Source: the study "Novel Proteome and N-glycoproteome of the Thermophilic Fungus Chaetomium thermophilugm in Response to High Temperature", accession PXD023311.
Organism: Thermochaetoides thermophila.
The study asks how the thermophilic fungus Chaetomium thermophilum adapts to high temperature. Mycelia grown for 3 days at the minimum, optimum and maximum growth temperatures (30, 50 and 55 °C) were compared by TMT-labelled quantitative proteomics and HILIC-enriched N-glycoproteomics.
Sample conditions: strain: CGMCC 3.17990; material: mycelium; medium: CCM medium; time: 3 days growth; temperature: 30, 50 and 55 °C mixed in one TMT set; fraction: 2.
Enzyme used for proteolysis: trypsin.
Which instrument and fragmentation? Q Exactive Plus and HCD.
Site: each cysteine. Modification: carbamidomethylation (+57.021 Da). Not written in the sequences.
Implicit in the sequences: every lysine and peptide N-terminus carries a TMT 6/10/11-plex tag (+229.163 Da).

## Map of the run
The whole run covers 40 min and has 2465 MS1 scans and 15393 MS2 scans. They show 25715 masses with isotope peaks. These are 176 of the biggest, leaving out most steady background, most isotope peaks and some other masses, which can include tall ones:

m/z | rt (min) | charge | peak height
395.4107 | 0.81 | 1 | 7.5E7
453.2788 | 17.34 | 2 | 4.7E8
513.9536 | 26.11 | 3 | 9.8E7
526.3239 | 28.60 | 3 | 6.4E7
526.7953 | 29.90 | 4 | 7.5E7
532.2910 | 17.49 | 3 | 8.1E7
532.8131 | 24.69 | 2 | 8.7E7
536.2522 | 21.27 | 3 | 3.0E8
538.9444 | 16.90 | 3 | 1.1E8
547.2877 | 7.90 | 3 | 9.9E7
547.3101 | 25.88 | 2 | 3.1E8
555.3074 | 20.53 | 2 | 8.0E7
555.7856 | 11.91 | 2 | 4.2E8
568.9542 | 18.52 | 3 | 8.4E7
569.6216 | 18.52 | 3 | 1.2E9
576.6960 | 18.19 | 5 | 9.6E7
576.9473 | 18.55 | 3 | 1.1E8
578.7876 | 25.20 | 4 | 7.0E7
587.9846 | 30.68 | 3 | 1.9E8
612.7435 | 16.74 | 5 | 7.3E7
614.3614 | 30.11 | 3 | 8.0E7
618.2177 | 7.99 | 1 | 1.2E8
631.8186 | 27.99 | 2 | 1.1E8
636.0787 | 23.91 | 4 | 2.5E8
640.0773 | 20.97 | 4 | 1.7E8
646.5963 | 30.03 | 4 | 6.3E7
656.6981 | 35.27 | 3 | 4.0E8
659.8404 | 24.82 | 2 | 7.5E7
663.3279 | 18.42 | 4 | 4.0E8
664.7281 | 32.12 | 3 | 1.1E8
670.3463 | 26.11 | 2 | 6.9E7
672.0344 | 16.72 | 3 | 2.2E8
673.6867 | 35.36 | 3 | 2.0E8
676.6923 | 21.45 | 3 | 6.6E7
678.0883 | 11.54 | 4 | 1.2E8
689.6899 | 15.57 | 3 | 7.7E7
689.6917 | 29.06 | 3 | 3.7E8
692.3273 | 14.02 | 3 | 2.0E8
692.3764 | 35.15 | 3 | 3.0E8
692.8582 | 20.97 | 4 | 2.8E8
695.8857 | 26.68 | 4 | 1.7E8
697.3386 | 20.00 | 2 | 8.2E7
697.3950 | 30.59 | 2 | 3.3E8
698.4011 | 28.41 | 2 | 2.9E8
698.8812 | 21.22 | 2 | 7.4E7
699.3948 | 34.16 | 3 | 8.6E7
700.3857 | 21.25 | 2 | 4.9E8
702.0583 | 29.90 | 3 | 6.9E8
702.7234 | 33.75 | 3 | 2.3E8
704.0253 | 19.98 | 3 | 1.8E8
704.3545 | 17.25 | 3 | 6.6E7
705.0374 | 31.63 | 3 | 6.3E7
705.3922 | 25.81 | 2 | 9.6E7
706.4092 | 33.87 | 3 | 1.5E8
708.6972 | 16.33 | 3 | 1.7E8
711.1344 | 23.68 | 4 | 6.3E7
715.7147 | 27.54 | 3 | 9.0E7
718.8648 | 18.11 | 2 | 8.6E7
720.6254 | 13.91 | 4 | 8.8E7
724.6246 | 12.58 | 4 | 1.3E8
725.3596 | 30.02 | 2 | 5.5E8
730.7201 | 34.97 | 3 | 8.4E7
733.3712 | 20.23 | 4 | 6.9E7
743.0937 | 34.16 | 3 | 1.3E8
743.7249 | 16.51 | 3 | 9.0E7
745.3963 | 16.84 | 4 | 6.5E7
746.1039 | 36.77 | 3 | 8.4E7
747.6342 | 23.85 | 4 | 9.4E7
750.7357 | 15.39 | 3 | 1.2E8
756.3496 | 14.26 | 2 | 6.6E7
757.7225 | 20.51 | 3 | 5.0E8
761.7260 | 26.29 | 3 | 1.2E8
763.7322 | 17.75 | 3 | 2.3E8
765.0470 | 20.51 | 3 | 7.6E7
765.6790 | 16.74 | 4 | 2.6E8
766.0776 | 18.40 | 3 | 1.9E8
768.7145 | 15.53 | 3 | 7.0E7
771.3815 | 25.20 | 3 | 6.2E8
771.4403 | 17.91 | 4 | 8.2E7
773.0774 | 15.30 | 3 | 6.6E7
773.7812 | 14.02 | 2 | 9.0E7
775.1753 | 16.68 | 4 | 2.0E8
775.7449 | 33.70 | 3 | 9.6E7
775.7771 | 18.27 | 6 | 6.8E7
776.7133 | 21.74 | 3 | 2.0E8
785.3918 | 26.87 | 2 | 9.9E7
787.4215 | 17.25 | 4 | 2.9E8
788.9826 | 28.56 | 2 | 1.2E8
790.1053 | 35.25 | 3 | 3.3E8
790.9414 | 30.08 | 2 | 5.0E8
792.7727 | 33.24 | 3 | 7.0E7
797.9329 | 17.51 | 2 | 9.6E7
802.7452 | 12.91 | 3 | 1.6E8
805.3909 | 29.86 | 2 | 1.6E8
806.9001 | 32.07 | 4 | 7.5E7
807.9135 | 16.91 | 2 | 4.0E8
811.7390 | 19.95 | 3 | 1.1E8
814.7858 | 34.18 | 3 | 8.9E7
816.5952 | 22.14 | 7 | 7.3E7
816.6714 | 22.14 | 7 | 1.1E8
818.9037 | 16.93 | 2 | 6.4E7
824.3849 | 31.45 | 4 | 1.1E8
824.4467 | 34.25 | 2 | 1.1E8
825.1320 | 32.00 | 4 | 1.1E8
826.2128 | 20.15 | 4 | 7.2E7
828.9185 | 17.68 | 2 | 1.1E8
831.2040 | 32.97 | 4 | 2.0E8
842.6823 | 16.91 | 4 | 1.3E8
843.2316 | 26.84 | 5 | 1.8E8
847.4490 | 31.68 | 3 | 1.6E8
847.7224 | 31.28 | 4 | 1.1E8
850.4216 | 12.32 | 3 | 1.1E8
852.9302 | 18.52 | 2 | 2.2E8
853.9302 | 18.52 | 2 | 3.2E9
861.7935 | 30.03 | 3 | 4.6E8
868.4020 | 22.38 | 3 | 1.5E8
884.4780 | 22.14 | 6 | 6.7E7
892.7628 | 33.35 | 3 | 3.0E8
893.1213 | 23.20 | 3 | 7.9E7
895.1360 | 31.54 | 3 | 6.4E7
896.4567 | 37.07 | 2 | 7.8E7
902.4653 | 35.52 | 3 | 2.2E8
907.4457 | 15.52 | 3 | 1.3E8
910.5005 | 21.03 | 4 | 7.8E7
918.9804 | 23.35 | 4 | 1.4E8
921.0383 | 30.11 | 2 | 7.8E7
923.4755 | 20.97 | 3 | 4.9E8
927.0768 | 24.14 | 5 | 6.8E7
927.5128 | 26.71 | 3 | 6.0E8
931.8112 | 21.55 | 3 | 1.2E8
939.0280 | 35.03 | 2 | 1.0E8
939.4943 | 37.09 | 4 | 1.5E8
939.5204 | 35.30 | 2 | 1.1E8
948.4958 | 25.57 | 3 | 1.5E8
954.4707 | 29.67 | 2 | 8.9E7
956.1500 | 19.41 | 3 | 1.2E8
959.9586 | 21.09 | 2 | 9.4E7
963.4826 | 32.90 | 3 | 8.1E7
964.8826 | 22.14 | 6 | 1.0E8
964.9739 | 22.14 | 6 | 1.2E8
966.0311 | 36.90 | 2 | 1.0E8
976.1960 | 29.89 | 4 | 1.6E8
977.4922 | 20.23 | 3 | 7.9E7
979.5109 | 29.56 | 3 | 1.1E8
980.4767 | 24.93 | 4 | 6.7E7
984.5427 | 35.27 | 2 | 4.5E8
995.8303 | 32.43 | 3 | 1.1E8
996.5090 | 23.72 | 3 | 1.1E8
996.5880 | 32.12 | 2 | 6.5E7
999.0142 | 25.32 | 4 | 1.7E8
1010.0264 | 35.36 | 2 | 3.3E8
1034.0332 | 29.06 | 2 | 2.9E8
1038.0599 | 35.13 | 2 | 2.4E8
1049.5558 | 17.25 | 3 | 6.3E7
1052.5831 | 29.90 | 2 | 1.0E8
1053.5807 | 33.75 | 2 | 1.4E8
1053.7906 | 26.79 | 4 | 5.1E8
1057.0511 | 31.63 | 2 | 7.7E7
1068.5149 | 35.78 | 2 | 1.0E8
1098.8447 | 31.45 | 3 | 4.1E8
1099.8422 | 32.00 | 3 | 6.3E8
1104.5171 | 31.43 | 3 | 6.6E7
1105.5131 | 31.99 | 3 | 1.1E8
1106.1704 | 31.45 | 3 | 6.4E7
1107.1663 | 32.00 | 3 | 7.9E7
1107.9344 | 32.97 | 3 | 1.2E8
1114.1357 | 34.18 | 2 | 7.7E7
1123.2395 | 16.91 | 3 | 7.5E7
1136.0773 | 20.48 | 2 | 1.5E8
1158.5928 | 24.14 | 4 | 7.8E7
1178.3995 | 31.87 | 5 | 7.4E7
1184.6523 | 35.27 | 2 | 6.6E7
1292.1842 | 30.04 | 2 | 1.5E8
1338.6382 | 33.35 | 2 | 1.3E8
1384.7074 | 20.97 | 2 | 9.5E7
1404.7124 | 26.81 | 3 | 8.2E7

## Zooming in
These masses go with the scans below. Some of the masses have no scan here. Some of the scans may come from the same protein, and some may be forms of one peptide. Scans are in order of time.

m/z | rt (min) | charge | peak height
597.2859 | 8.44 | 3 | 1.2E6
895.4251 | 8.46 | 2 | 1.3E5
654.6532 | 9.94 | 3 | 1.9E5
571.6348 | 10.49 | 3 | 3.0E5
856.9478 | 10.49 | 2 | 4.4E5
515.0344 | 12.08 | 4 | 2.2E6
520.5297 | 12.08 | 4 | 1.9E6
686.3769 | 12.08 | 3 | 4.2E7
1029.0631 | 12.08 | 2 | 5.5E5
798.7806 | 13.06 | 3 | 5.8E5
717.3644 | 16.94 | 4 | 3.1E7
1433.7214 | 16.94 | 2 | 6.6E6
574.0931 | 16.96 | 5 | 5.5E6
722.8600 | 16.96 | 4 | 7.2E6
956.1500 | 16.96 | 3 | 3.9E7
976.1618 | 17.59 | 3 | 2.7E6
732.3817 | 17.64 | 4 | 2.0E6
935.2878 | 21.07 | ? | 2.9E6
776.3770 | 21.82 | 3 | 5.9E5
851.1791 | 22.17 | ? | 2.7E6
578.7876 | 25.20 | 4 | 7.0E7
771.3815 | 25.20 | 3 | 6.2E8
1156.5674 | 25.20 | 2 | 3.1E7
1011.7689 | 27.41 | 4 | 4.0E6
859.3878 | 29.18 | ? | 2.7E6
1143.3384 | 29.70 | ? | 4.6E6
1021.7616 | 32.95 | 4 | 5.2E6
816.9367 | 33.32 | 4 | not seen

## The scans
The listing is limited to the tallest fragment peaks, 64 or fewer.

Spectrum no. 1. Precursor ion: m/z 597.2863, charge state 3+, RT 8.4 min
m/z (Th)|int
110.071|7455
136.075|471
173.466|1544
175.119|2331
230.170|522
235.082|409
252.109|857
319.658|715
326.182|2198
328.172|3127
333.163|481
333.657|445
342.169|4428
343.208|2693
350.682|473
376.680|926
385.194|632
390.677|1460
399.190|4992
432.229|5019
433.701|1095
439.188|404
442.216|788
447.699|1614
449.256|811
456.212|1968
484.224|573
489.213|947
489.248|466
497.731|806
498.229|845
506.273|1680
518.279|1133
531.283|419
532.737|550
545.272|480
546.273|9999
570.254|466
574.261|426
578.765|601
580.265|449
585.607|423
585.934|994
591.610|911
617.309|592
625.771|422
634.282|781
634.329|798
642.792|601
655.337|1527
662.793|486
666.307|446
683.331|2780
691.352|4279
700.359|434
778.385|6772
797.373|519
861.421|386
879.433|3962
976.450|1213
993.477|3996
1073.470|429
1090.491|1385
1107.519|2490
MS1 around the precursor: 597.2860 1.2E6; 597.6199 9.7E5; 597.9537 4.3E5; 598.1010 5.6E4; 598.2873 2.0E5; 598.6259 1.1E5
Peaks accounted for: immonium H 110.071, immonium Y 136.075, y(1) 175.119, cleaved tag 230.170, internal NH 252.109, y(3)-NH3 326.182, b(4)-H2O²⁺ 333.163, b(4)-NH3²⁺ 333.657, b(4)²⁺ 342.169, y(3) 343.208, b(5)-NH3²⁺ 390.677, b(5)²⁺ 399.190, b(2) 432.229, b(6)-NH3²⁺ 447.699, b(6)²⁺ 456.212, y(4)-NH3 489.248, b(7)-H2O²⁺ 497.731, b(7)-H2O²⁺ iso1 498.229, y(4) 506.273, a(3) 518.279, b(3) 546.273, b(9)-NH3²⁺ 570.254, b(9)²⁺ 578.765, precursor-NH3³⁺ 591.610, y(5)-NH3 617.309, b(10)-NH3²⁺ 634.282, y(5) 634.329, b(10)²⁺ 642.792, a(4) 655.337, b(4)-NH3 666.307, b(4) 683.331, y(6) 691.352, y(7) 778.385, b(5) 797.373, y(8)-H2O 861.421, y(8) 879.433, y(9)-NH3 976.450, y(9) 993.477, y(10)-NH3 1090.491, y(10) 1107.519
Plausible peptides:
* SDNHNNTSGQYPAR | 0.99
Protein: HTH La-type RNA-binding domain-containing protein (CTHT_0009940, G0S0G5, Chaetomium thermophilum)

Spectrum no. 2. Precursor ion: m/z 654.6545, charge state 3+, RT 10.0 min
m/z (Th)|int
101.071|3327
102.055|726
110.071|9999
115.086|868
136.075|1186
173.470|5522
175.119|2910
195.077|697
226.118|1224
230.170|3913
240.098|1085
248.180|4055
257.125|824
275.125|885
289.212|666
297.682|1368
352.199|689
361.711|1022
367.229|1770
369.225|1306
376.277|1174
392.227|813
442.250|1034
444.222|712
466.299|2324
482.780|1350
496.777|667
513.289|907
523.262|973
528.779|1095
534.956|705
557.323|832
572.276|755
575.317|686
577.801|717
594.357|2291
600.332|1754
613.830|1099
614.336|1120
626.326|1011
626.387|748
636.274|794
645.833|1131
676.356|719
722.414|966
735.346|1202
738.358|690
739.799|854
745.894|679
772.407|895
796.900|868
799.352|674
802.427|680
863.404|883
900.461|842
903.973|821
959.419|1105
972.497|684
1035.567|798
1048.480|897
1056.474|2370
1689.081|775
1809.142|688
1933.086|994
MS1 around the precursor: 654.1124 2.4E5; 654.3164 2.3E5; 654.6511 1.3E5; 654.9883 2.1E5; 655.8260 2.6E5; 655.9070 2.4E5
Peaks accounted for: immonium Q 101.071, immonium E 102.055, immonium H 110.071, immonium Y 136.075, y(1) 175.119, cleaved tag 230.170, b(3)²⁺ 297.682, b(4)²⁺ 361.711, b(1) 367.229, y(4)-CH4SO 444.222, b(2) 466.299, y(5)-CH4SO 572.276, b(3) 594.357, y(5) 636.274, b(4) 722.414, y(6)-CH4SO 735.346, y(7)-CH4SO 863.404, y(9)-CH4SO 1048.480
Plausible peptides:
* HVQQQGQQYQEGM(ox)R | 0.99
Protein: Amine oxidase (CTHT_0016800, G0S2D0, Chaetomium thermophilum)

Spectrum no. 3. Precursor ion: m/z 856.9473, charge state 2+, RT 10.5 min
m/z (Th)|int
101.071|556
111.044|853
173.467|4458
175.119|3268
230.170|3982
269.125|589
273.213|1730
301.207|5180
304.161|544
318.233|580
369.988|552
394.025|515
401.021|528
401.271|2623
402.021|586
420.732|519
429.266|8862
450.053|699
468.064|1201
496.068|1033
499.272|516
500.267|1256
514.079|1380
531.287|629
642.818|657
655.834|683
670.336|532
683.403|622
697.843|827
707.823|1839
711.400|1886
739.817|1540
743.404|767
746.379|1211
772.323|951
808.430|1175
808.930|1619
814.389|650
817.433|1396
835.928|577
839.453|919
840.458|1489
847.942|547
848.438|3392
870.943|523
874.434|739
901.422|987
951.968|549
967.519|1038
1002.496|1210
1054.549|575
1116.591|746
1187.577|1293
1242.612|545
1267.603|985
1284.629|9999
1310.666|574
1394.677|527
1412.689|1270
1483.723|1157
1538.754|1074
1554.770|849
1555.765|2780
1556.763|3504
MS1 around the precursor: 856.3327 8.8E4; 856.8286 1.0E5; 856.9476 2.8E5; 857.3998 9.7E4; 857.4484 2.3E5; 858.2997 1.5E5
Peaks accounted for: immonium Q 101.071, y(1) 175.119, cleaved tag 230.170, a(1) 273.213, b(1) 301.207, y(2) 304.161, a(2) 401.271, b(2) 429.266, y(4) 531.287, y(11)²⁺ 642.818, a(5) 683.403, y(12)-H2O²⁺ 697.843, b(5) 711.400, y(6) 746.379, b(6) 839.453, precursor-H2O²⁺ 847.942, precursor-NH3²⁺ 848.438, y(7) 874.434, b(7) 967.519, y(8) 1002.496, b(8) 1054.549, y(10) 1187.577, y(11)-NH3 1267.603, y(11) 1284.629, b(10) 1310.666, y(12)-H2O 1394.677, y(12) 1412.689
Plausible peptides:
* AQPGQQQSQQVER | 0.99
Protein: D-arabinitol dehydrogenase-like protein (CTHT_0013330, G0S1E7, Chaetomium thermophilum)

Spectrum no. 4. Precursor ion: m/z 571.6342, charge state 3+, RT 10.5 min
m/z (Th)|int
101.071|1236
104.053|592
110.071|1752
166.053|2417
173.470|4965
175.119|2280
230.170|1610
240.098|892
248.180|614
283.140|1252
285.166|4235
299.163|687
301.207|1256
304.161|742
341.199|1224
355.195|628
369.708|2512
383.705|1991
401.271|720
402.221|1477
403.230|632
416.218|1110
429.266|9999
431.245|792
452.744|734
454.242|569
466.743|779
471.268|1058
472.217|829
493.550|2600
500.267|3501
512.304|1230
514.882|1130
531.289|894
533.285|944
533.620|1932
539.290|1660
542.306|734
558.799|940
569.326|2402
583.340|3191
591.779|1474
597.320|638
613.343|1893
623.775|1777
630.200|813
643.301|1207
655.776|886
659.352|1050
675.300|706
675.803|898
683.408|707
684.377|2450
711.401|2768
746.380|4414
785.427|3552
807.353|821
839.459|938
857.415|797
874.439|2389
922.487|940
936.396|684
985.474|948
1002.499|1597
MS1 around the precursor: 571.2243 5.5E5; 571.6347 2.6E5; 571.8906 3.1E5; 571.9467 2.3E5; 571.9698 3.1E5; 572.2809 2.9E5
Same neutral mass as scan 3, at another charge and at about the same time. Shared peaks include scan 3's b(5), b(6), y(1), y(2), y(4), y(6), y(7) and y(8).
Peaks accounted for: immonium Q 101.071, y(1) 175.119, cleaved tag 230.170, internal QPG 283.140, b(1) 301.207, y(2) 304.161, a(2) 401.271, y(3) 403.230, b(2) 429.266, internal QQQS 472.217, y(4) 531.289, b(4) 583.340, y(5) 659.352, a(5) 683.408, b(5) 711.401, y(6) 746.380, b(6) 839.459, y(7)-NH3 857.415, y(7) 874.439, y(8)-NH3 985.474, y(8) 1002.499
Plausible peptides:
* AQPGQQQSQQVER | 0.99
Protein: D-arabinitol dehydrogenase-like protein (CTHT_0013330, G0S1E7, Chaetomium thermophilum)

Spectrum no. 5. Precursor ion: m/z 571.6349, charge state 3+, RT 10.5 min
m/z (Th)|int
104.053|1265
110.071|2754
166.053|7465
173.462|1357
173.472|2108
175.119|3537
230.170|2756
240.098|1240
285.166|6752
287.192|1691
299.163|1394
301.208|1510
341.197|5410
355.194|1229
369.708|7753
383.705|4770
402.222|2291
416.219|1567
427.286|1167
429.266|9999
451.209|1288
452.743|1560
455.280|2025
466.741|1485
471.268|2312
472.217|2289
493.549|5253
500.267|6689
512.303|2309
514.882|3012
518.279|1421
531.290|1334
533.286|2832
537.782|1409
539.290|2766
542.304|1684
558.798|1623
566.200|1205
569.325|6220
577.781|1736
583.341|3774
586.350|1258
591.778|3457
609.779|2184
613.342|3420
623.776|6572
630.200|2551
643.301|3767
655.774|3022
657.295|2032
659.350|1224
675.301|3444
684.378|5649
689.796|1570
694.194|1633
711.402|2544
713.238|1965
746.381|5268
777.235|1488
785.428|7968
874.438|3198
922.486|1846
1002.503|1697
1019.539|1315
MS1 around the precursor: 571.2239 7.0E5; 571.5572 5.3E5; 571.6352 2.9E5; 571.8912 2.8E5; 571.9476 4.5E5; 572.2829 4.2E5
The same precursor as scan 4 and at about the same time. The peaks in common include that scan's b(4), b(5), y(1), y(4), y(5), y(6), y(7) and y(8).
Peaks accounted for: y(1) 175.119, cleaved tag 230.170, b(1) 301.208, b(2) 429.266, y(4) 531.290, b(4) 583.341, y(5) 659.350, b(5) 711.402, y(6) 746.381, y(7) 874.438, y(8) 1002.503
Plausible peptides:
* AQPGQQQSQQVER | 0.99
Protein: D-arabinitol dehydrogenase-like protein (CTHT_0013330, G0S1E7, Chaetomium thermophilum)

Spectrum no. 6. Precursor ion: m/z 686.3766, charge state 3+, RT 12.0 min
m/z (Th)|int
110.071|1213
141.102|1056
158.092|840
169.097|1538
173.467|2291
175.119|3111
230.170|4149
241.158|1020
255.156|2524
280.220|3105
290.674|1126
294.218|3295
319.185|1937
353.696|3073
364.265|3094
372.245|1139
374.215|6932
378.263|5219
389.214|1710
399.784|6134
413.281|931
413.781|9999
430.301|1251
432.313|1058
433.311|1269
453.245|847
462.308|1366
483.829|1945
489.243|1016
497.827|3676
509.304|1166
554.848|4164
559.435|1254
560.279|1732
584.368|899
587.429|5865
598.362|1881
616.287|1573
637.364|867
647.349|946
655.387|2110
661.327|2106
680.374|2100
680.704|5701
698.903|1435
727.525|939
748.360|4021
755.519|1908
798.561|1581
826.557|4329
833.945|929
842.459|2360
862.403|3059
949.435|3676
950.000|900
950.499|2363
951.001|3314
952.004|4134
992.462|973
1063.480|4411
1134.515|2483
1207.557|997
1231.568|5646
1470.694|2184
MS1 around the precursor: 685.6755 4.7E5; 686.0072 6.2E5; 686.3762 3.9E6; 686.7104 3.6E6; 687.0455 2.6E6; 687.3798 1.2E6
Peaks accounted for: internal PA-CO 141.102, y(1)-NH3 158.092, internal PA 169.097, y(1) 175.119, cleaved tag 230.170, b(1)²⁺ 294.218, y(3) 374.215, b(3)²⁺ 378.263, b(4)²⁺ 413.781, b(5)²⁺ 462.308, y(4) 489.243, b(6)²⁺ 497.827, b(7)²⁺ 554.848, a(1) 559.435, y(5) 560.279, b(1) 587.429, b(8)²⁺ 598.362, y(12)²⁺ 616.287, b(9)²⁺ 655.387, y(6) 661.327, precursor-H2O³⁺ 680.374, precursor-NH3³⁺ 680.704, b(10)²⁺ 698.903, a(3) 727.525, y(7) 748.360, b(3) 755.519, a(4) 798.561, b(4) 826.557, b(13)-NH3²⁺ 833.945, b(13)²⁺ 842.459, y(8) 862.403, y(9) 949.435, y(10) 1063.480, y(11) 1134.515, y(12) 1231.568, y(15) 1470.694
Plausible peptides:
* KPAAPANSNSTADQAR | 0.99
Protein: HTH La-type RNA-binding domain-containing protein (CTHT_0009940, G0S0G5, Chaetomium thermophilum)

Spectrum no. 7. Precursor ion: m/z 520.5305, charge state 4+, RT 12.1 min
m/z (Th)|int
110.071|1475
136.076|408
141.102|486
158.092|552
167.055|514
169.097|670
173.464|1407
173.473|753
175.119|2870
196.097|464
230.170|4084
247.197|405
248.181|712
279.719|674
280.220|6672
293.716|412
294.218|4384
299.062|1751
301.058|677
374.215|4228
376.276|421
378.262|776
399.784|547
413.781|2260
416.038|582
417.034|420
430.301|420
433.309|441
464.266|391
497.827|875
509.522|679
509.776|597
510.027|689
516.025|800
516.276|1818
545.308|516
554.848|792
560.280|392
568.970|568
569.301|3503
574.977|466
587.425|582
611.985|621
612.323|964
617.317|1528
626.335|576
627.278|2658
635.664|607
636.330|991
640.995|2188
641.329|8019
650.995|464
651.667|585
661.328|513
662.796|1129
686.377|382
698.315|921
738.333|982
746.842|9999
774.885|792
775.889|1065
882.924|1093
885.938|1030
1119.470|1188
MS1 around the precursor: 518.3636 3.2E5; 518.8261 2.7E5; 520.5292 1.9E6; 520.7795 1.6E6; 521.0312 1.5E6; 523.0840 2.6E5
Peaks accounted for: no ion series assigned
Plausible peptides: unassigned

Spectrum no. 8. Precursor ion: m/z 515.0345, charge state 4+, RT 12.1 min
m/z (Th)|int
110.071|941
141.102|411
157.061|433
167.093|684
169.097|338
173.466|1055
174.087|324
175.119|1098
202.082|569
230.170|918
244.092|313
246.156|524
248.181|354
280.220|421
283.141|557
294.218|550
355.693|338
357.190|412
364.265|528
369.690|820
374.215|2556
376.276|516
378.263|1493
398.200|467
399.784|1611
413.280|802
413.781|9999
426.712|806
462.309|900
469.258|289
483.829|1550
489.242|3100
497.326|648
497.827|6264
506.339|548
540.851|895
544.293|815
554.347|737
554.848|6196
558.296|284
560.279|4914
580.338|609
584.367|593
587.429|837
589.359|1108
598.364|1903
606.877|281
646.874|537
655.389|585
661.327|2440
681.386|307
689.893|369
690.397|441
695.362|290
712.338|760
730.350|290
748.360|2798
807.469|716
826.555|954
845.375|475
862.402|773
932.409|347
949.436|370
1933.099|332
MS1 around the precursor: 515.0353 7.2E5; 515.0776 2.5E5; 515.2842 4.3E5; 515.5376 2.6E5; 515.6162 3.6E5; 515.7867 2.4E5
Same neutral mass as scan 6, at another charge and at about the same time. Shared peaks include scan 6's y(1), y(3), y(4), y(5), y(6), y(7), y(8) and y(9).
Peaks accounted for: internal PA-CO 141.102, internal PA 169.097, internal NS-CO 174.087, y(1) 175.119, internal NS 202.082, cleaved tag 230.170, internal DQ 244.092, y(2) 246.156, internal PAN 283.141, b(1)²⁺ 294.218, y(3)-NH3 357.190, y(3) 374.215, b(3)²⁺ 378.263, b(4)²⁺ 413.781, b(5)²⁺ 462.309, y(4) 489.242, b(6)²⁺ 497.827, b(7)²⁺ 554.848, y(5) 560.279, b(1) 587.429, b(8)-H2O²⁺ 589.359, b(8)²⁺ 598.364, b(9)-NH3²⁺ 646.874, b(9)²⁺ 655.389, y(6) 661.327, b(10)-H2O²⁺ 689.893, b(10)-H2O²⁺ iso1 690.397, y(7)-H2O 730.350, y(7) 748.360, b(4) 826.555, y(8)-NH3 845.375, y(8) 862.402, y(9)-NH3 932.409, y(9) 949.436
Plausible peptides:
* KPAAPANSNSTADQAR | 0.99
Protein: HTH La-type RNA-binding domain-containing protein (CTHT_0009940, G0S0G5, Chaetomium thermophilum)

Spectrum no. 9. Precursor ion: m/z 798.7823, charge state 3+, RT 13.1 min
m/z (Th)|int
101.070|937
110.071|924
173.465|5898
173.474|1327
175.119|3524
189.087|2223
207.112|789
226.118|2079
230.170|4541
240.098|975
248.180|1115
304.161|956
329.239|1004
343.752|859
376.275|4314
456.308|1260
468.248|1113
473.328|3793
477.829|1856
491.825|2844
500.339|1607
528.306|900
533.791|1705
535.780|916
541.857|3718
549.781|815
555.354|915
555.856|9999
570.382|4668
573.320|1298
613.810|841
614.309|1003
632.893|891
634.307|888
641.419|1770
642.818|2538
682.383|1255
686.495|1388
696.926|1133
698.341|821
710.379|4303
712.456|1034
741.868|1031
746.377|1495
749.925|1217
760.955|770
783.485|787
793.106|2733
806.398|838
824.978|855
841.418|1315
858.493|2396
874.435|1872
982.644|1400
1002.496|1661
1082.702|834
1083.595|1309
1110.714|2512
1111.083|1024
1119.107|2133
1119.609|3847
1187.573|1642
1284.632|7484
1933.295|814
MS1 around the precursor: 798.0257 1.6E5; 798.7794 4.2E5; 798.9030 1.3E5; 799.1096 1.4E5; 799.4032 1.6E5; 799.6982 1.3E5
Relative to scan 5, the neutral mass is about 681.44 Da heavier. Recurring here: scan 5's y(1), y(6), y(7) and y(8). Shifted by that mass: that scan's b(1) to 982.644 (b(5) here).
Peaks accounted for: immonium Q 101.070, y(1) 175.119, internal PQ 226.118, cleaved tag 230.170, y(2) 304.161, b(1) 329.239, b(2)²⁺ 343.752, b(4)²⁺ 456.308, b(5)²⁺ 491.825, b(6)²⁺ 555.856, b(8)²⁺ 632.893, y(11)-NH3²⁺ 634.307, y(11)²⁺ 642.818, b(2) 686.495, b(9)²⁺ 696.926, y(12)-NH3²⁺ 698.341, y(6) 746.377, b(10)²⁺ 760.955, precursor-NH3³⁺ 793.106, y(14)²⁺ 806.398, b(11)²⁺ 824.978, y(7) 874.435, b(5) 982.644, y(8) 1002.496, y(10) 1187.573, y(11) 1284.632
Plausible peptides:
* VKPQAQPGQQQSQQVER | 0.99
Protein: D-arabinitol dehydrogenase-like protein (CTHT_0013330, G0S1E7, Chaetomium thermophilum)

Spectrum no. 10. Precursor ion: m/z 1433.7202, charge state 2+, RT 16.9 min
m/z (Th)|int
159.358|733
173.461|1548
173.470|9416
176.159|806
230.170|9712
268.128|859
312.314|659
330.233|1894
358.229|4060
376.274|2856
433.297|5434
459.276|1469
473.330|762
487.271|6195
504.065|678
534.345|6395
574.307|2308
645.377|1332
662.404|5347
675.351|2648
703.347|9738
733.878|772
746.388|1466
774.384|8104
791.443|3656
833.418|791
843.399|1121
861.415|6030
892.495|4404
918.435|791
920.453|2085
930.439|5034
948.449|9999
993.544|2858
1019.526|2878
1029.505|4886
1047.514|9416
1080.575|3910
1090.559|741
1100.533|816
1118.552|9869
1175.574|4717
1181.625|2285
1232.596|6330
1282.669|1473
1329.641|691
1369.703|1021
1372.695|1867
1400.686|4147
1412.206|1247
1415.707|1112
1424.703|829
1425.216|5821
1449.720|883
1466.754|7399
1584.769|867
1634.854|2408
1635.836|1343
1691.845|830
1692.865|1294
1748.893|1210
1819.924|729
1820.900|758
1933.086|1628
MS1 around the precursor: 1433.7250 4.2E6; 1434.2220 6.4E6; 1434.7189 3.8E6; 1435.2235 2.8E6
Peaks accounted for: cleaved tag 230.170, a(1) 330.233, b(1) 358.229, y(1) 376.274, y(2) 433.297, a(2) 459.276, b(2) 487.271, y(3) 534.345, b(3) 574.307, y(4)-NH3 645.377, y(4) 662.404, a(4) 675.351, b(4) 703.347, y(12)²⁺ 733.878, a(5) 746.388, b(5) 774.384, y(5) 791.443, a(6) 833.418, b(6)-H2O 843.399, b(6) 861.415, y(6) 892.495, a(7) 920.453, b(7)-H2O 930.439, b(7) 948.449, y(7) 993.544, a(8) 1019.526, b(8)-H2O 1029.505, b(8) 1047.514, y(8) 1080.575, a(9) 1090.559, b(9)-H2O 1100.533, b(9) 1118.552, b(10) 1175.574, y(9) 1181.625, b(11) 1232.596, y(10) 1282.669, b(12) 1329.641, y(11) 1369.703, a(13) 1372.695, b(13) 1400.686, precursor-H2O²⁺ 1424.703, precursor-NH3²⁺ 1425.216, y(12)-NH3 1449.720, y(12) 1466.754, b(15) 1584.769, y(14) 1634.854, y(16) 1748.893, y(17) 1819.924
Plausible peptides:
* QESEASSVAGGPAPSTTSTTEQTGK | 0.99
Protein: HTH La-type RNA-binding domain-containing protein (CTHT_0009940, G0S0G5, Chaetomium thermophilum)

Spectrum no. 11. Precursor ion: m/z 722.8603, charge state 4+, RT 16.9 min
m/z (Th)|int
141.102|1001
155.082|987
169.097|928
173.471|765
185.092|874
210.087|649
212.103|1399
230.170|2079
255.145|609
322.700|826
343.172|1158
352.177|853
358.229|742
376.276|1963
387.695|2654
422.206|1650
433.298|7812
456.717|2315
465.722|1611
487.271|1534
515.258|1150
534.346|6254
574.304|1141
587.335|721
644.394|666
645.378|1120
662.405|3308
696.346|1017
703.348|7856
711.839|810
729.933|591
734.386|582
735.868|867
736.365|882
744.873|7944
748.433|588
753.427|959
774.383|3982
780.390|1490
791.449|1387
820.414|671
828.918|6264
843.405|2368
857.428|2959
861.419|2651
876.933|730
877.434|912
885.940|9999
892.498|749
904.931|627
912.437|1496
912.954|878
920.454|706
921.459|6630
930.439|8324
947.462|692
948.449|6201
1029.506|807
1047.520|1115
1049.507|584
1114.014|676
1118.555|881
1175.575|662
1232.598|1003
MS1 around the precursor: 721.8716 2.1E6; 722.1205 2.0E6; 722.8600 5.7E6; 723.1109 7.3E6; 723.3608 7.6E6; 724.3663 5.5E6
Peaks accounted for: no ion series assigned
Plausible peptides: no reliable match

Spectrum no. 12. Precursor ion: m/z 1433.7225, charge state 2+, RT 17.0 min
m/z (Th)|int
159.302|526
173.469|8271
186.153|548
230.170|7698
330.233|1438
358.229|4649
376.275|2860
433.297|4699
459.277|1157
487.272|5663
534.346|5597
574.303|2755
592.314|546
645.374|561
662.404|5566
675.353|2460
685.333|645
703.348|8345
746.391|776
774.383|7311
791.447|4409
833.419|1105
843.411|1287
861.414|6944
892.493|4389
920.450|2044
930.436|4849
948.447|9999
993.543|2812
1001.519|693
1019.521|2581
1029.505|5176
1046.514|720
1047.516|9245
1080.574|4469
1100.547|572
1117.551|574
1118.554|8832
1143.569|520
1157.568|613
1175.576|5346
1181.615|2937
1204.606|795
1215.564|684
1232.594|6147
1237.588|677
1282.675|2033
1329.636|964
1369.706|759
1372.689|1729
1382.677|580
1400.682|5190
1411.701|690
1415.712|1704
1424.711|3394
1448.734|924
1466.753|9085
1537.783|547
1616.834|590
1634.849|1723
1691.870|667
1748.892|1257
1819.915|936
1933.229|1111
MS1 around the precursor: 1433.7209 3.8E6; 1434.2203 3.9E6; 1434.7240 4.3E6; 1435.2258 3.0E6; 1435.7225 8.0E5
Same precursor as scan 10 and at about the same time. Recurring here: scan 10's y(8), y(9), y(10), y(11), y(12), y(14), y(16) and y(17).
Peaks accounted for: cleaved tag 230.170, a(1) 330.233, b(1) 358.229, y(1) 376.275, y(2) 433.297, a(2) 459.277, b(2) 487.272, y(3) 534.346, b(3) 574.303, y(4)-NH3 645.374, y(4) 662.404, a(4) 675.353, b(4)-H2O 685.333, b(4) 703.348, a(5) 746.391, b(5) 774.383, y(5) 791.447, a(6) 833.419, b(6)-H2O 843.411, b(6) 861.414, y(6) 892.493, a(7) 920.450, b(7)-H2O 930.436, b(7) 948.447, y(7) 993.543, a(8) 1019.521, b(8)-H2O 1029.505, b(8) 1047.516, y(8) 1080.574, b(9)-H2O 1100.547, b(9) 1118.554, b(10)-H2O 1157.568, b(10) 1175.576, y(9) 1181.615, a(11) 1204.606, b(11)-NH3 1215.564, b(11) 1232.594, y(10) 1282.675, y(11) 1369.706, a(13) 1372.689, b(13)-H2O 1382.677, b(13) 1400.682, precursor-H2O²⁺ 1424.711, y(12)-H2O 1448.734, y(12) 1466.753, y(13) 1537.783, y(14)-H2O 1616.834, y(14) 1634.849, y(15) 1691.870, y(16) 1748.892, y(17) 1819.915
Plausible peptides:
* QESEASSVAGGPAPSTTSTTEQTGK | 0.99
Protein: HTH La-type RNA-binding domain-containing protein (CTHT_0009940, G0S0G5, Chaetomium thermophilum)

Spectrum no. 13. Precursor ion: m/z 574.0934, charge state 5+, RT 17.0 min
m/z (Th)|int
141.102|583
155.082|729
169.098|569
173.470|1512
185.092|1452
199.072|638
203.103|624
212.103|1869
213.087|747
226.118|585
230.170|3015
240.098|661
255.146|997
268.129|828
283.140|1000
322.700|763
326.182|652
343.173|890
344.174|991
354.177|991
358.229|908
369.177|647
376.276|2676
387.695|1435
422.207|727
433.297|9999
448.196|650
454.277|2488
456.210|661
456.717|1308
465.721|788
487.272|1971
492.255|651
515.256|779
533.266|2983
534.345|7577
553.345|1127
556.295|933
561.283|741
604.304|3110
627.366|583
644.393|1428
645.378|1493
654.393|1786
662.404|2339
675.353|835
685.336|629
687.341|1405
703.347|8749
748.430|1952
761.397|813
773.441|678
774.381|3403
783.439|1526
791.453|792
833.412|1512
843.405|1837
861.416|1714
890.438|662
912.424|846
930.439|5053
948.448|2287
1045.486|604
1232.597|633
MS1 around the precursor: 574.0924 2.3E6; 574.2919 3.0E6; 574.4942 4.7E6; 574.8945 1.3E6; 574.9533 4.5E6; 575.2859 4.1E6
The same neutral mass as scan 12, in a different charge state and at about the same time. Recurring here: that scan's b(6), b(7), b(11), y(1), y(2), y(3), y(4) and y(5).
Peaks accounted for: internal PA-CO 141.102, internal GP 155.082, internal PA 169.098, internal PS 185.092, internal TT 203.103, internal GGP 212.103, internal GPA 226.118, cleaved tag 230.170, internal AGGP 283.140, y(4)-H2O²⁺ 322.700, b(1) 358.229, y(1) 376.276, y(2) 433.297, b(2) 487.272, y(3) 534.345, b(3)-H2O 556.295, y(4)-H2O 644.393, y(4)-NH3 645.378, y(4) 662.404, a(4) 675.353, b(4)-H2O 685.336, b(4) 703.347, y(5)-H2O 773.441, b(5) 774.381, y(5) 791.453, b(6)-H2O 843.405, b(6) 861.416, b(7)-H2O 930.439, b(7) 948.448, b(11) 1232.597
Plausible peptides:
* QESEASSVAGGPAPSTTSTTEQTGK | 0.99
Protein: HTH La-type RNA-binding domain-containing protein (CTHT_0009940, G0S0G5, Chaetomium thermophilum)

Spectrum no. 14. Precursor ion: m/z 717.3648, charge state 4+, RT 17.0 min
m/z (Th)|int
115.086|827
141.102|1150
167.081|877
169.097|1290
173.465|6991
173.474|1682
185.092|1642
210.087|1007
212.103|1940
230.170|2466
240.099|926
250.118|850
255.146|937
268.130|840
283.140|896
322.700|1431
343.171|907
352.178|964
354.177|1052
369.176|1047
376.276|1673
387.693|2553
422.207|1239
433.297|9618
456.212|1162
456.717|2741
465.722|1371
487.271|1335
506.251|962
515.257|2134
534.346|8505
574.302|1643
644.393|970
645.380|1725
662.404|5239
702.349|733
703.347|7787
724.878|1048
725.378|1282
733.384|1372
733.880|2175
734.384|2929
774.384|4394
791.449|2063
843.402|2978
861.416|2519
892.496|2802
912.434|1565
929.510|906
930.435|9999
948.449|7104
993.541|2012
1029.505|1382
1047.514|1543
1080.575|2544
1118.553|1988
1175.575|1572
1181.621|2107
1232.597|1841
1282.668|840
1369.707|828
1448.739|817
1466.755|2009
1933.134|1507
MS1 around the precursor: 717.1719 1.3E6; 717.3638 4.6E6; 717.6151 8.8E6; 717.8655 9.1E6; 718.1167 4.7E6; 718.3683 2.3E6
Same neutral mass as scan 12, in a different charge state and at about the same time. Recurring here: that scan's y(5), y(6), y(7), y(8), y(9), y(10), y(11) and y(12).
Peaks accounted for: internal PA-CO 141.102, internal PS-H2O 167.081, internal PA 169.097, internal PS 185.092, internal GGP 212.103, cleaved tag 230.170, internal AGGP 283.140, y(4)-H2O²⁺ 322.700, y(1) 376.276, y(2) 433.297, b(2) 487.271, y(3) 534.346, b(3) 574.302, y(4)-H2O 644.393, y(4)-NH3 645.380, y(4) 662.404, b(4) 703.347, y(12)-H2O²⁺ 724.878, y(12)-H2O²⁺ iso1 725.378, y(12)²⁺ 733.880, y(12)²⁺ iso1 734.384, b(5) 774.384, y(5) 791.449, b(6)-H2O 843.402, b(6) 861.416, y(6) 892.496, b(7)-H2O 930.435, b(7) 948.449, y(7) 993.541, b(8)-H2O 1029.505, b(8) 1047.514, y(8) 1080.575, b(9) 1118.553, b(10) 1175.575, y(9) 1181.621, b(11) 1232.597, y(10) 1282.668, y(11) 1369.707, y(12)-H2O 1448.739, y(12) 1466.755
Plausible peptides:
* QESEASSVAGGPAPSTTSTTEQTGK | 0.99
Protein: HTH La-type RNA-binding domain-containing protein (CTHT_0009940, G0S0G5, Chaetomium thermophilum)

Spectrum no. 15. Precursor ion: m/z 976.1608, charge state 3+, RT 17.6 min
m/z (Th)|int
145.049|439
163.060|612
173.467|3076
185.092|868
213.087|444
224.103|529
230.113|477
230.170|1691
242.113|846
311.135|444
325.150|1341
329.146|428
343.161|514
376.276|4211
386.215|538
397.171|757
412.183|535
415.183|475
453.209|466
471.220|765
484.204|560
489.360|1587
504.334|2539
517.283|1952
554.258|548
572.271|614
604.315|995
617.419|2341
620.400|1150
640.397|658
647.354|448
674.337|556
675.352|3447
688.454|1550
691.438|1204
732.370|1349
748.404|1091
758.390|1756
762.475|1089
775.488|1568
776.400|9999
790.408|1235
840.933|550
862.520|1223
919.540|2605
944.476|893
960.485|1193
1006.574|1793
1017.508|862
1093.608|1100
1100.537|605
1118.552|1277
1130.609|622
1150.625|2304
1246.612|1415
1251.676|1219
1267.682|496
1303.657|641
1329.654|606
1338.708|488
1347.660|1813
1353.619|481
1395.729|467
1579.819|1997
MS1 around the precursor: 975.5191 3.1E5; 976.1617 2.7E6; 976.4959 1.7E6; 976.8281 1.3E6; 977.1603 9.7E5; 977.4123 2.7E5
Peaks accounted for: internal PS 185.092, internal PSG-H2O 224.103, internal TQ 230.113, cleaved tag 230.170, internal PSG 242.113, internal PSGS 329.146, internal TPSG 343.161, y(1) 376.276, internal PSGTQ 471.220, y(2) 504.334, b(3) 517.283, internal PSGTQT 572.271, b(4) 604.315, y(3) 617.419, a(5) 647.354, b(5) 675.352, y(4) 688.454, a(6) 748.404, b(6)-H2O 758.390, y(5) 775.488, b(6) 776.400, y(15)²⁺ 790.408, y(16)²⁺ 840.933, y(6) 862.520, y(7) 919.540, b(8) 960.485, y(8) 1006.574, b(9) 1017.508, y(9) 1093.608, b(10)-H2O 1100.537, b(10) 1118.552, y(10) 1150.625, b(11) 1246.612, y(11) 1251.676, b(12)-H2O 1329.654, y(12) 1338.708, b(12) 1347.660, y(13) 1395.729, y(15) 1579.819
Plausible peptides:
* ATDSATPSGTQTPSGSTGSSGSSALQK | 0.99
Protein: BAH domain-containing protein (CTHT_0067170, G0SGQ3, Chaetomium thermophilum)

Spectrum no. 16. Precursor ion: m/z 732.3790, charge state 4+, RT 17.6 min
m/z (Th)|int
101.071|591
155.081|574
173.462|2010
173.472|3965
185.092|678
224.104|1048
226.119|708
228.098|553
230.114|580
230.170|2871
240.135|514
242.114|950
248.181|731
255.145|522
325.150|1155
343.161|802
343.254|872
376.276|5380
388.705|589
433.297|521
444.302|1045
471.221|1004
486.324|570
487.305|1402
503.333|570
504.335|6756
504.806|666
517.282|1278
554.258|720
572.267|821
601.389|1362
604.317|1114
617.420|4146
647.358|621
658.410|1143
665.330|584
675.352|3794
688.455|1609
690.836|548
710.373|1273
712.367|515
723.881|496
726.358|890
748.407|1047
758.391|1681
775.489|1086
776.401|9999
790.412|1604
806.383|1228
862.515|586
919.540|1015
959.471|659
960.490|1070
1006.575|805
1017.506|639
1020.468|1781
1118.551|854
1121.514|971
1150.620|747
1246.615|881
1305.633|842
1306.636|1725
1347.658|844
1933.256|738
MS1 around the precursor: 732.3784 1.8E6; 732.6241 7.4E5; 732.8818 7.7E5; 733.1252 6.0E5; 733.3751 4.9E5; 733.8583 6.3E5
Same neutral mass as scan 15, at another charge and at about the same time. Shared peaks include scan 15's y(3), y(4), y(5), y(6), y(7), y(8), y(10) and y(15)²⁺.
Peaks accounted for: immonium Q 101.071, internal PS 185.092, internal PSG-H2O 224.104, internal TQ 230.114, cleaved tag 230.170, internal PSG 242.114, internal TPSG 343.161, y(1) 376.276, internal PSGTQ 471.221, y(2)-H2O 486.324, y(2)-NH3 487.305, y(2) 504.335, b(3) 517.282, internal PSGTQT 572.267, b(4) 604.317, y(3) 617.420, a(5) 647.358, b(5) 675.352, y(4) 688.455, a(6) 748.407, b(6)-H2O 758.391, y(5) 775.489, b(6) 776.401, y(15)²⁺ 790.412, y(6) 862.515, y(7) 919.540, b(8) 960.490, y(8) 1006.575, b(9) 1017.506, b(10) 1118.551, y(10) 1150.620, b(11) 1246.615, b(12) 1347.658
Plausible peptides:
* ATDSATPSGTQTPSGSTGSSGSSALQK | 0.90
Protein: BAH domain-containing protein (CTHT_0067170, G0SGQ3, Chaetomium thermophilum)

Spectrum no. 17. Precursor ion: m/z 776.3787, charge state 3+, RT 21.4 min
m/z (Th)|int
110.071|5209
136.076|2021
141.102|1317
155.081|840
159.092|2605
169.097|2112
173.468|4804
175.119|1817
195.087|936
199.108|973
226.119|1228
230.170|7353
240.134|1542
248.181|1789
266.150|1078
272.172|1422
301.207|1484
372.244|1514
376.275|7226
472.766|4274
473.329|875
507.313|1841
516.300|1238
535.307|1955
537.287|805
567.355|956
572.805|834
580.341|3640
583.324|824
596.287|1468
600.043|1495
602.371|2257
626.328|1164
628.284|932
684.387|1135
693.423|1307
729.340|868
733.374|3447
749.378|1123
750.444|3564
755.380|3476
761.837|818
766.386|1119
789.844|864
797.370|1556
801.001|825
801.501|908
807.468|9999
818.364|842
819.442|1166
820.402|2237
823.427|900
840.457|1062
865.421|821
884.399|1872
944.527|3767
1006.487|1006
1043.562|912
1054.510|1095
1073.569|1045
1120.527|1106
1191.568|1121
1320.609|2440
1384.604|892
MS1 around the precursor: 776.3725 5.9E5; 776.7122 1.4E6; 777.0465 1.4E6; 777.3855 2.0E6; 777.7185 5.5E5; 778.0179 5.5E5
Peaks accounted for: immonium H 110.071, immonium Y 136.076, immonium W 159.092, cleaved tag 230.170, b(1) 301.207, b(2) 372.244, y(1) 376.275, a(3) 507.313, b(3) 535.307, b(5)-CH4SO 733.374, b(12)²⁺ 789.844, b(5) 797.370, b(6)-CH4SO 820.402, b(6) 884.399, b(7)-CH4SO 1006.487, b(8)-CH4SO 1120.527, b(9)-CH4SO 1191.568, b(10)-CH4SO 1320.609, b(10) 1384.604
Plausible peptides:
* AAYM(ox)DSWNAEHGGISN(deam)K at M+1 | 0.85
* something else | 0.15
Protein: Probable alpha/beta-glucosidase agdC (CTHT_0050770, G0SD45, Chaetomium thermophilum)

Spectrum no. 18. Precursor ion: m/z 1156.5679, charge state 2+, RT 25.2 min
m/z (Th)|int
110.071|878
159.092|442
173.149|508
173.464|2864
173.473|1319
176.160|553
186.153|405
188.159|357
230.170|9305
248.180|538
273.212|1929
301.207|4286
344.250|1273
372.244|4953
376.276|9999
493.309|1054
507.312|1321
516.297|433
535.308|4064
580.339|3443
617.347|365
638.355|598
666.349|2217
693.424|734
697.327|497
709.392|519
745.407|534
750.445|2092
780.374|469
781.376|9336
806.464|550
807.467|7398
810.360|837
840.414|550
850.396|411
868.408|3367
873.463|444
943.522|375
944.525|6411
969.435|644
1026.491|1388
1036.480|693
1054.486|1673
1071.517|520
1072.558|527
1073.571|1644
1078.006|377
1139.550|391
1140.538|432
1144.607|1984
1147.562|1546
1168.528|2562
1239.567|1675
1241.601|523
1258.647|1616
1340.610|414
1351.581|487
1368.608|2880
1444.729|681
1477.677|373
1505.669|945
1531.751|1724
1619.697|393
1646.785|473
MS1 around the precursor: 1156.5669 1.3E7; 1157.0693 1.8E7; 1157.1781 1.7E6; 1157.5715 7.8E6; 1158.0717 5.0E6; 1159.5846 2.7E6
Peaks accounted for: immonium H 110.071, immonium W 159.092, cleaved tag 230.170, a(1) 273.212, b(1) 301.207, a(2) 344.250, b(2) 372.244, y(1) 376.276, a(3) 507.312, b(3) 535.308, a(4) 638.355, b(4) 666.349, b(5) 781.376, b(13)²⁺ 810.360, a(6) 840.414, b(6)-H2O 850.396, b(6) 868.408, a(7) 1026.491, b(7)-H2O 1036.480, b(7) 1054.486, a(8) 1140.538, b(8) 1168.528, b(9) 1239.567, a(10) 1340.610, b(10)-NH3 1351.581, b(10) 1368.608, a(11) 1477.677, b(11) 1505.669, b(13) 1619.697
Plausible peptides:
* AAYMDSWNAEHGGISN(deam)K at M+2 | 0.85
* something else | 0.15
Protein: Probable alpha/beta-glucosidase agdC (CTHT_0050770, G0SD45, Chaetomium thermophilum)

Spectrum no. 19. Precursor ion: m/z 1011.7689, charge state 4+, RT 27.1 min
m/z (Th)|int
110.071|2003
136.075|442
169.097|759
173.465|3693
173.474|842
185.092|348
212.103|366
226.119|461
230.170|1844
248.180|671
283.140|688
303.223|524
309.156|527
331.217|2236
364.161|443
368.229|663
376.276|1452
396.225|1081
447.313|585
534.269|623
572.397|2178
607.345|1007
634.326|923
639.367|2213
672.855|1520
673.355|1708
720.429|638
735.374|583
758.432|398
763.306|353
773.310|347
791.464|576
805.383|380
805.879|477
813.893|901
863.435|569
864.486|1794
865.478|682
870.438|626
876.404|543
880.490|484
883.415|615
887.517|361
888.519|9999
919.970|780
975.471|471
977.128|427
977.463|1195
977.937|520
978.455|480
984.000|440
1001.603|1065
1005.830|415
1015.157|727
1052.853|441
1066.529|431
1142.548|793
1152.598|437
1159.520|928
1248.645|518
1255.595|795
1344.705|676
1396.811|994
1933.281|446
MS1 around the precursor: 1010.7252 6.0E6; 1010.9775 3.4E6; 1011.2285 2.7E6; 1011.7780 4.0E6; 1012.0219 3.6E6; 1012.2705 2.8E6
Peaks accounted for: immonium H 110.071, internal PA 169.097, internal PN 212.103, internal PQ 226.119, cleaved tag 230.170, internal PAN 283.140, a(1) 303.223, internal PPN 309.156, b(1) 331.217, internal PEH 364.161, y(1) 376.276, internal PANL 396.225, y(2) 447.313, internal PPNPQ 534.269, y(3) 607.345, b(4) 639.367, y(4) 720.429, y(5) 791.464, b(13)-NH3²⁺ 805.383, b(13)-NH3²⁺ iso1 805.879, b(13)²⁺ 813.893, b(6) 864.486, b(14)²⁺ 870.438, y(14)²⁺ 880.490, y(6) 888.519, b(15)²⁺ 919.970, b(25)³⁺ 977.128, b(25)³⁺ iso1 977.463, b(16)²⁺ 984.000, y(7) 1001.603, b(19)²⁺ 1142.548, y(19)²⁺ 1152.598, b(21)²⁺ 1255.595, y(11) 1396.811
Plausible peptides:
* TPPNPQPANNNDHLVQSDDPEHPANLIPALCAK at M+1 | 0.90
Protein: Methylthioribulose-1-phosphate dehydratase (MDE1, G0SDZ8, Chaetomium thermophilum)

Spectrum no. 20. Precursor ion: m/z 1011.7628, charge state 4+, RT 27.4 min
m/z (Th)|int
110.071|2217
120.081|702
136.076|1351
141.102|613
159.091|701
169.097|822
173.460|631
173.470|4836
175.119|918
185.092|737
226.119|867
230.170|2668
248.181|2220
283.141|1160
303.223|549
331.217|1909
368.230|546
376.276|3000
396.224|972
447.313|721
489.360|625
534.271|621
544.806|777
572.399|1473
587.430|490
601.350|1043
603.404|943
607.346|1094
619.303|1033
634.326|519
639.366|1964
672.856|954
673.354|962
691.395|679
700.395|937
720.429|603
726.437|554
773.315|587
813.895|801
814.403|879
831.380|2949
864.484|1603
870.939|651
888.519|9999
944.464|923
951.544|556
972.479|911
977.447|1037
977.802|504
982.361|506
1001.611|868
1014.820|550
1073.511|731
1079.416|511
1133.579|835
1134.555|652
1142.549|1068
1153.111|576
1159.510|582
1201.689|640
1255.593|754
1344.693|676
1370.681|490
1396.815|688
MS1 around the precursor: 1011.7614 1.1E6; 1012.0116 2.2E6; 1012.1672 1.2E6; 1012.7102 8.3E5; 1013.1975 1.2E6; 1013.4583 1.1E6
Peaks accounted for: immonium H 110.071, cleaved tag 230.170, internal PAN 283.141, a(1) 303.223, b(1) 331.217, y(1) 376.276, internal PANL 396.224, y(2) 447.313, internal PPNPQ 534.271, y(3) 607.346, b(4) 639.366, y(4) 720.429, b(13)²⁺ 813.895, b(13)²⁺ iso1 814.403, b(6) 864.484, y(6) 888.519, y(7) 1001.611, b(26)³⁺ 1014.820, b(19)²⁺ 1142.549, b(21)²⁺ 1255.593, y(11) 1396.815
Plausible peptides:
* TPPNPQPANNNDHLVQSDDPEHPANLIPALCAK at M+1 | 0.65
* TPPNPQPANNNDHLVQSDDPEHPAN(deam)LIPALCAK | 0.10
* something else | 0.25
Protein: Methylthioribulose-1-phosphate dehydratase (MDE1, G0SDZ8, Chaetomium thermophilum), if the peptide is right

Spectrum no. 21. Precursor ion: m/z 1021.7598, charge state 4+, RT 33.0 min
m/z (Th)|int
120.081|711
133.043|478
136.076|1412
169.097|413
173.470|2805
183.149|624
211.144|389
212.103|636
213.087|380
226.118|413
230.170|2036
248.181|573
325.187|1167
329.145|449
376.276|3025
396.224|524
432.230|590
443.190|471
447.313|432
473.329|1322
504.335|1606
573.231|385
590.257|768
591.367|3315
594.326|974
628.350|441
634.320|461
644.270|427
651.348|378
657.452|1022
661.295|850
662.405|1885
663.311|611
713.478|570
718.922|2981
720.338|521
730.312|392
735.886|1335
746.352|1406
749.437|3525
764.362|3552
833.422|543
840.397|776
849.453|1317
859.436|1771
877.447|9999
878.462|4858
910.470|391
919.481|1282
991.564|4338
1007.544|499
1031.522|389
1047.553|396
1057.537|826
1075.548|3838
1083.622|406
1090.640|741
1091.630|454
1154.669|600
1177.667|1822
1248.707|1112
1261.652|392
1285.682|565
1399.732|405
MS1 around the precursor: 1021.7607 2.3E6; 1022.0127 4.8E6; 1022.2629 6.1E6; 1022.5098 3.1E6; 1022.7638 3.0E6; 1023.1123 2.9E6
Peaks accounted for: immonium F 120.081, internal IP-CO 183.149, internal IP 211.144, cleaved tag 230.170, internal PLN 325.187, internal PSGS 329.145, y(1) 376.276, internal PLNA 396.224, b(2) 432.230, internal PSGSN 443.190, y(2) 504.335, internal PSGSNF 590.257, y(3) 591.367, internal PTPLNA 594.326, y(4) 662.405, b(5) 663.311, b(6)-H2O 746.352, y(5) 749.437, b(6) 764.362, a(7) 849.453, b(7)-H2O 859.436, b(7) 877.447, y(16)-H2O²⁺ 910.470, y(16)²⁺ 919.481, y(7) 991.564, a(9) 1047.553, b(9)-H2O 1057.537, b(9) 1075.548, y(8) 1090.640, y(9) 1177.667, y(10) 1248.707, b(11) 1285.682, b(12) 1399.732
Plausible peptides:
* SDSGSTIPTPLNAGVETSSSEPSGSNFASVLESASQK | 0.99
Protein: Helicase-like protein (CTHT_0012690, G0S184, Chaetomium thermophilum)

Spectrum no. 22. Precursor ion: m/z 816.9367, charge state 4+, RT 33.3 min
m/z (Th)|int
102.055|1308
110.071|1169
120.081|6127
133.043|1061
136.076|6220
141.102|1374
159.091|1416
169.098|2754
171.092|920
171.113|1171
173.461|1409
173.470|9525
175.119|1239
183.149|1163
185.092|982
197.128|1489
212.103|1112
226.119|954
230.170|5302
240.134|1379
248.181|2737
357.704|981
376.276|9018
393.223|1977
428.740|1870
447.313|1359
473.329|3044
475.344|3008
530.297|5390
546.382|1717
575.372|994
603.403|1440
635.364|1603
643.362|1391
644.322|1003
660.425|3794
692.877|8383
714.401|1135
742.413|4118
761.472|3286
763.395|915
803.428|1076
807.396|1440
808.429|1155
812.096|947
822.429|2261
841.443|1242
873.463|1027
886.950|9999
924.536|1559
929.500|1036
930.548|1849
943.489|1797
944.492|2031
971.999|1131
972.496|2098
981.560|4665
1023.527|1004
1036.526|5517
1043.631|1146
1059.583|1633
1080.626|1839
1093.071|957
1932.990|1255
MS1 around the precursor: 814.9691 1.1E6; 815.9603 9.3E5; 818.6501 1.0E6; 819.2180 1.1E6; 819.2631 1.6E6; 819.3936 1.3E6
Peaks accounted for: immonium E 102.055, immonium C(cam) 133.043, immonium Y 136.076, internal IG 171.113, cleaved tag 230.170, y(1) 376.276, y(2) 475.344, b(6)²⁺ 530.297, y(3) 603.403, b(8)²⁺ 635.364, y(4) 660.425, b(9)²⁺ 692.877, b(10)²⁺ 742.413, y(5) 761.472, b(11)²⁺ 822.429, b(12)²⁺ 886.950, y(6) 924.536, b(13)²⁺ 943.489, b(14)²⁺ 971.999, b(14)²⁺ iso1 972.496, y(7) 981.560, b(15)²⁺ 1036.526, b(6) 1059.583, y(8) 1080.626, b(16)²⁺ 1093.071
Plausible peptides:
* AKGDNDPLDVCEIGELVGYTGQVK | 0.90
Protein: Inorganic pyrophosphatase (CTHT_0054290, G0SBP3, Chaetomium thermophilum)

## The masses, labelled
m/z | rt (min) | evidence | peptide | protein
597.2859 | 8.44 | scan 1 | SDNHNNTSGQYPAR | HTH La-type RNA-binding domain-containing protein (G0S0G5)
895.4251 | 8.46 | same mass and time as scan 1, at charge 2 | SDNHNNTSGQYPAR | HTH La-type RNA-binding domain-containing protein (G0S0G5)
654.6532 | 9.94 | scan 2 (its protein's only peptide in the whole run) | HVQQQGQQYQEGM(ox)R | Amine oxidase (G0S2D0) (rests on one peptide)
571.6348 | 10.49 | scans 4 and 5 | AQPGQQQSQQVER | D-arabinitol dehydrogenase-like protein (G0S1E7)
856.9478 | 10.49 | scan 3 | AQPGQQQSQQVER | D-arabinitol dehydrogenase-like protein (G0S1E7)
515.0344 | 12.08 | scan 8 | KPAAPANSNSTADQAR | HTH La-type RNA-binding domain-containing protein (G0S0G5)
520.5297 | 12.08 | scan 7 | no label | -
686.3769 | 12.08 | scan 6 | KPAAPANSNSTADQAR | HTH La-type RNA-binding domain-containing protein (G0S0G5)
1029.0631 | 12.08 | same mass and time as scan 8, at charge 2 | KPAAPANSNSTADQAR | HTH La-type RNA-binding domain-containing protein (G0S0G5)
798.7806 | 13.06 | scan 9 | VKPQAQPGQQQSQQVER | D-arabinitol dehydrogenase-like protein (G0S1E7)
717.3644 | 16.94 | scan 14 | QESEASSVAGGPAPSTTSTTEQTGK | HTH La-type RNA-binding domain-containing protein (G0S0G5)
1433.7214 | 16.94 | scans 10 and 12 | QESEASSVAGGPAPSTTSTTEQTGK | HTH La-type RNA-binding domain-containing protein (G0S0G5)
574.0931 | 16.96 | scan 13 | QESEASSVAGGPAPSTTSTTEQTGK | HTH La-type RNA-binding domain-containing protein (G0S0G5)
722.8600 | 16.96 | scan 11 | no label | -
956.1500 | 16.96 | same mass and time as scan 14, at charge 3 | QESEASSVAGGPAPSTTSTTEQTGK | HTH La-type RNA-binding domain-containing protein (G0S0G5)
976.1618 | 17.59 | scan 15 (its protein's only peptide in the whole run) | ATDSATPSGTQTPSGSTGSSGSSALQK | BAH domain-containing protein (G0SGQ3) (rests on one peptide)
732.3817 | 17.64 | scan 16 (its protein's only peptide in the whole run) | ATDSATPSGTQTPSGSTGSSGSSALQK | BAH domain-containing protein (G0SGQ3) (rests on one peptide)
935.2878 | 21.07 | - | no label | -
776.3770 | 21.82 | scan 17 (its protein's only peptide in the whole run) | AAYM(ox)DSWNAEHGGISN(deam)K at M+1 | Probable alpha/beta-glucosidase agdC (G0SD45) (rests on one peptide)
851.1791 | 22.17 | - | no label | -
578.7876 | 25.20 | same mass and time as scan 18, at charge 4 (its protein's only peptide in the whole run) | AAYMDSWNAEHGGISN(deam)K at M+2 | Probable alpha/beta-glucosidase agdC (G0SD45) (rests on one peptide)
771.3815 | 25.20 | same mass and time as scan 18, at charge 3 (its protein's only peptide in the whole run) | AAYMDSWNAEHGGISN(deam)K at M+2 | Probable alpha/beta-glucosidase agdC (G0SD45) (rests on one peptide)
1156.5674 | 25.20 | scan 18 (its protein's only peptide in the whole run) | AAYMDSWNAEHGGISN(deam)K at M+2 | Probable alpha/beta-glucosidase agdC (G0SD45) (rests on one peptide)
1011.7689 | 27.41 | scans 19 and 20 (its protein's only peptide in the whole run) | TPPNPQPANNNDHLVQSDDPEHPANLIPALCAK at M+1 | MDE1 (rests on one peptide)
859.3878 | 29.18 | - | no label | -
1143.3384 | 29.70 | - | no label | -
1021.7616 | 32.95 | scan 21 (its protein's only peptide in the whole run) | SDSGSTIPTPLNAGVETSSSEPSGSNFASVLESASQK | Helicase-like protein (G0S184) (rests on one peptide)
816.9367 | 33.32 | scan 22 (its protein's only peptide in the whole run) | AKGDNDPLDVCEIGELVGYTGQVK | Inorganic pyrophosphatase (G0SBP3) (rests on one peptide)

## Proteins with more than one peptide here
- Scans 1, 6, 8, 10, 12, 13 and 14: 3 peptides of HTH La-type RNA-binding domain-containing protein (CTHT_0009940, G0S0G5, Chaetomium thermophilum). These scans cover residues 78-102, 422-437 and 517-530 of its 1051 residues.
- Scans 3, 4, 5 and 9: 2 peptides of D-arabinitol dehydrogenase-like protein (CTHT_0013330, G0S1E7, Chaetomium thermophilum). These scans cover residues 53-69 of its 385 residues.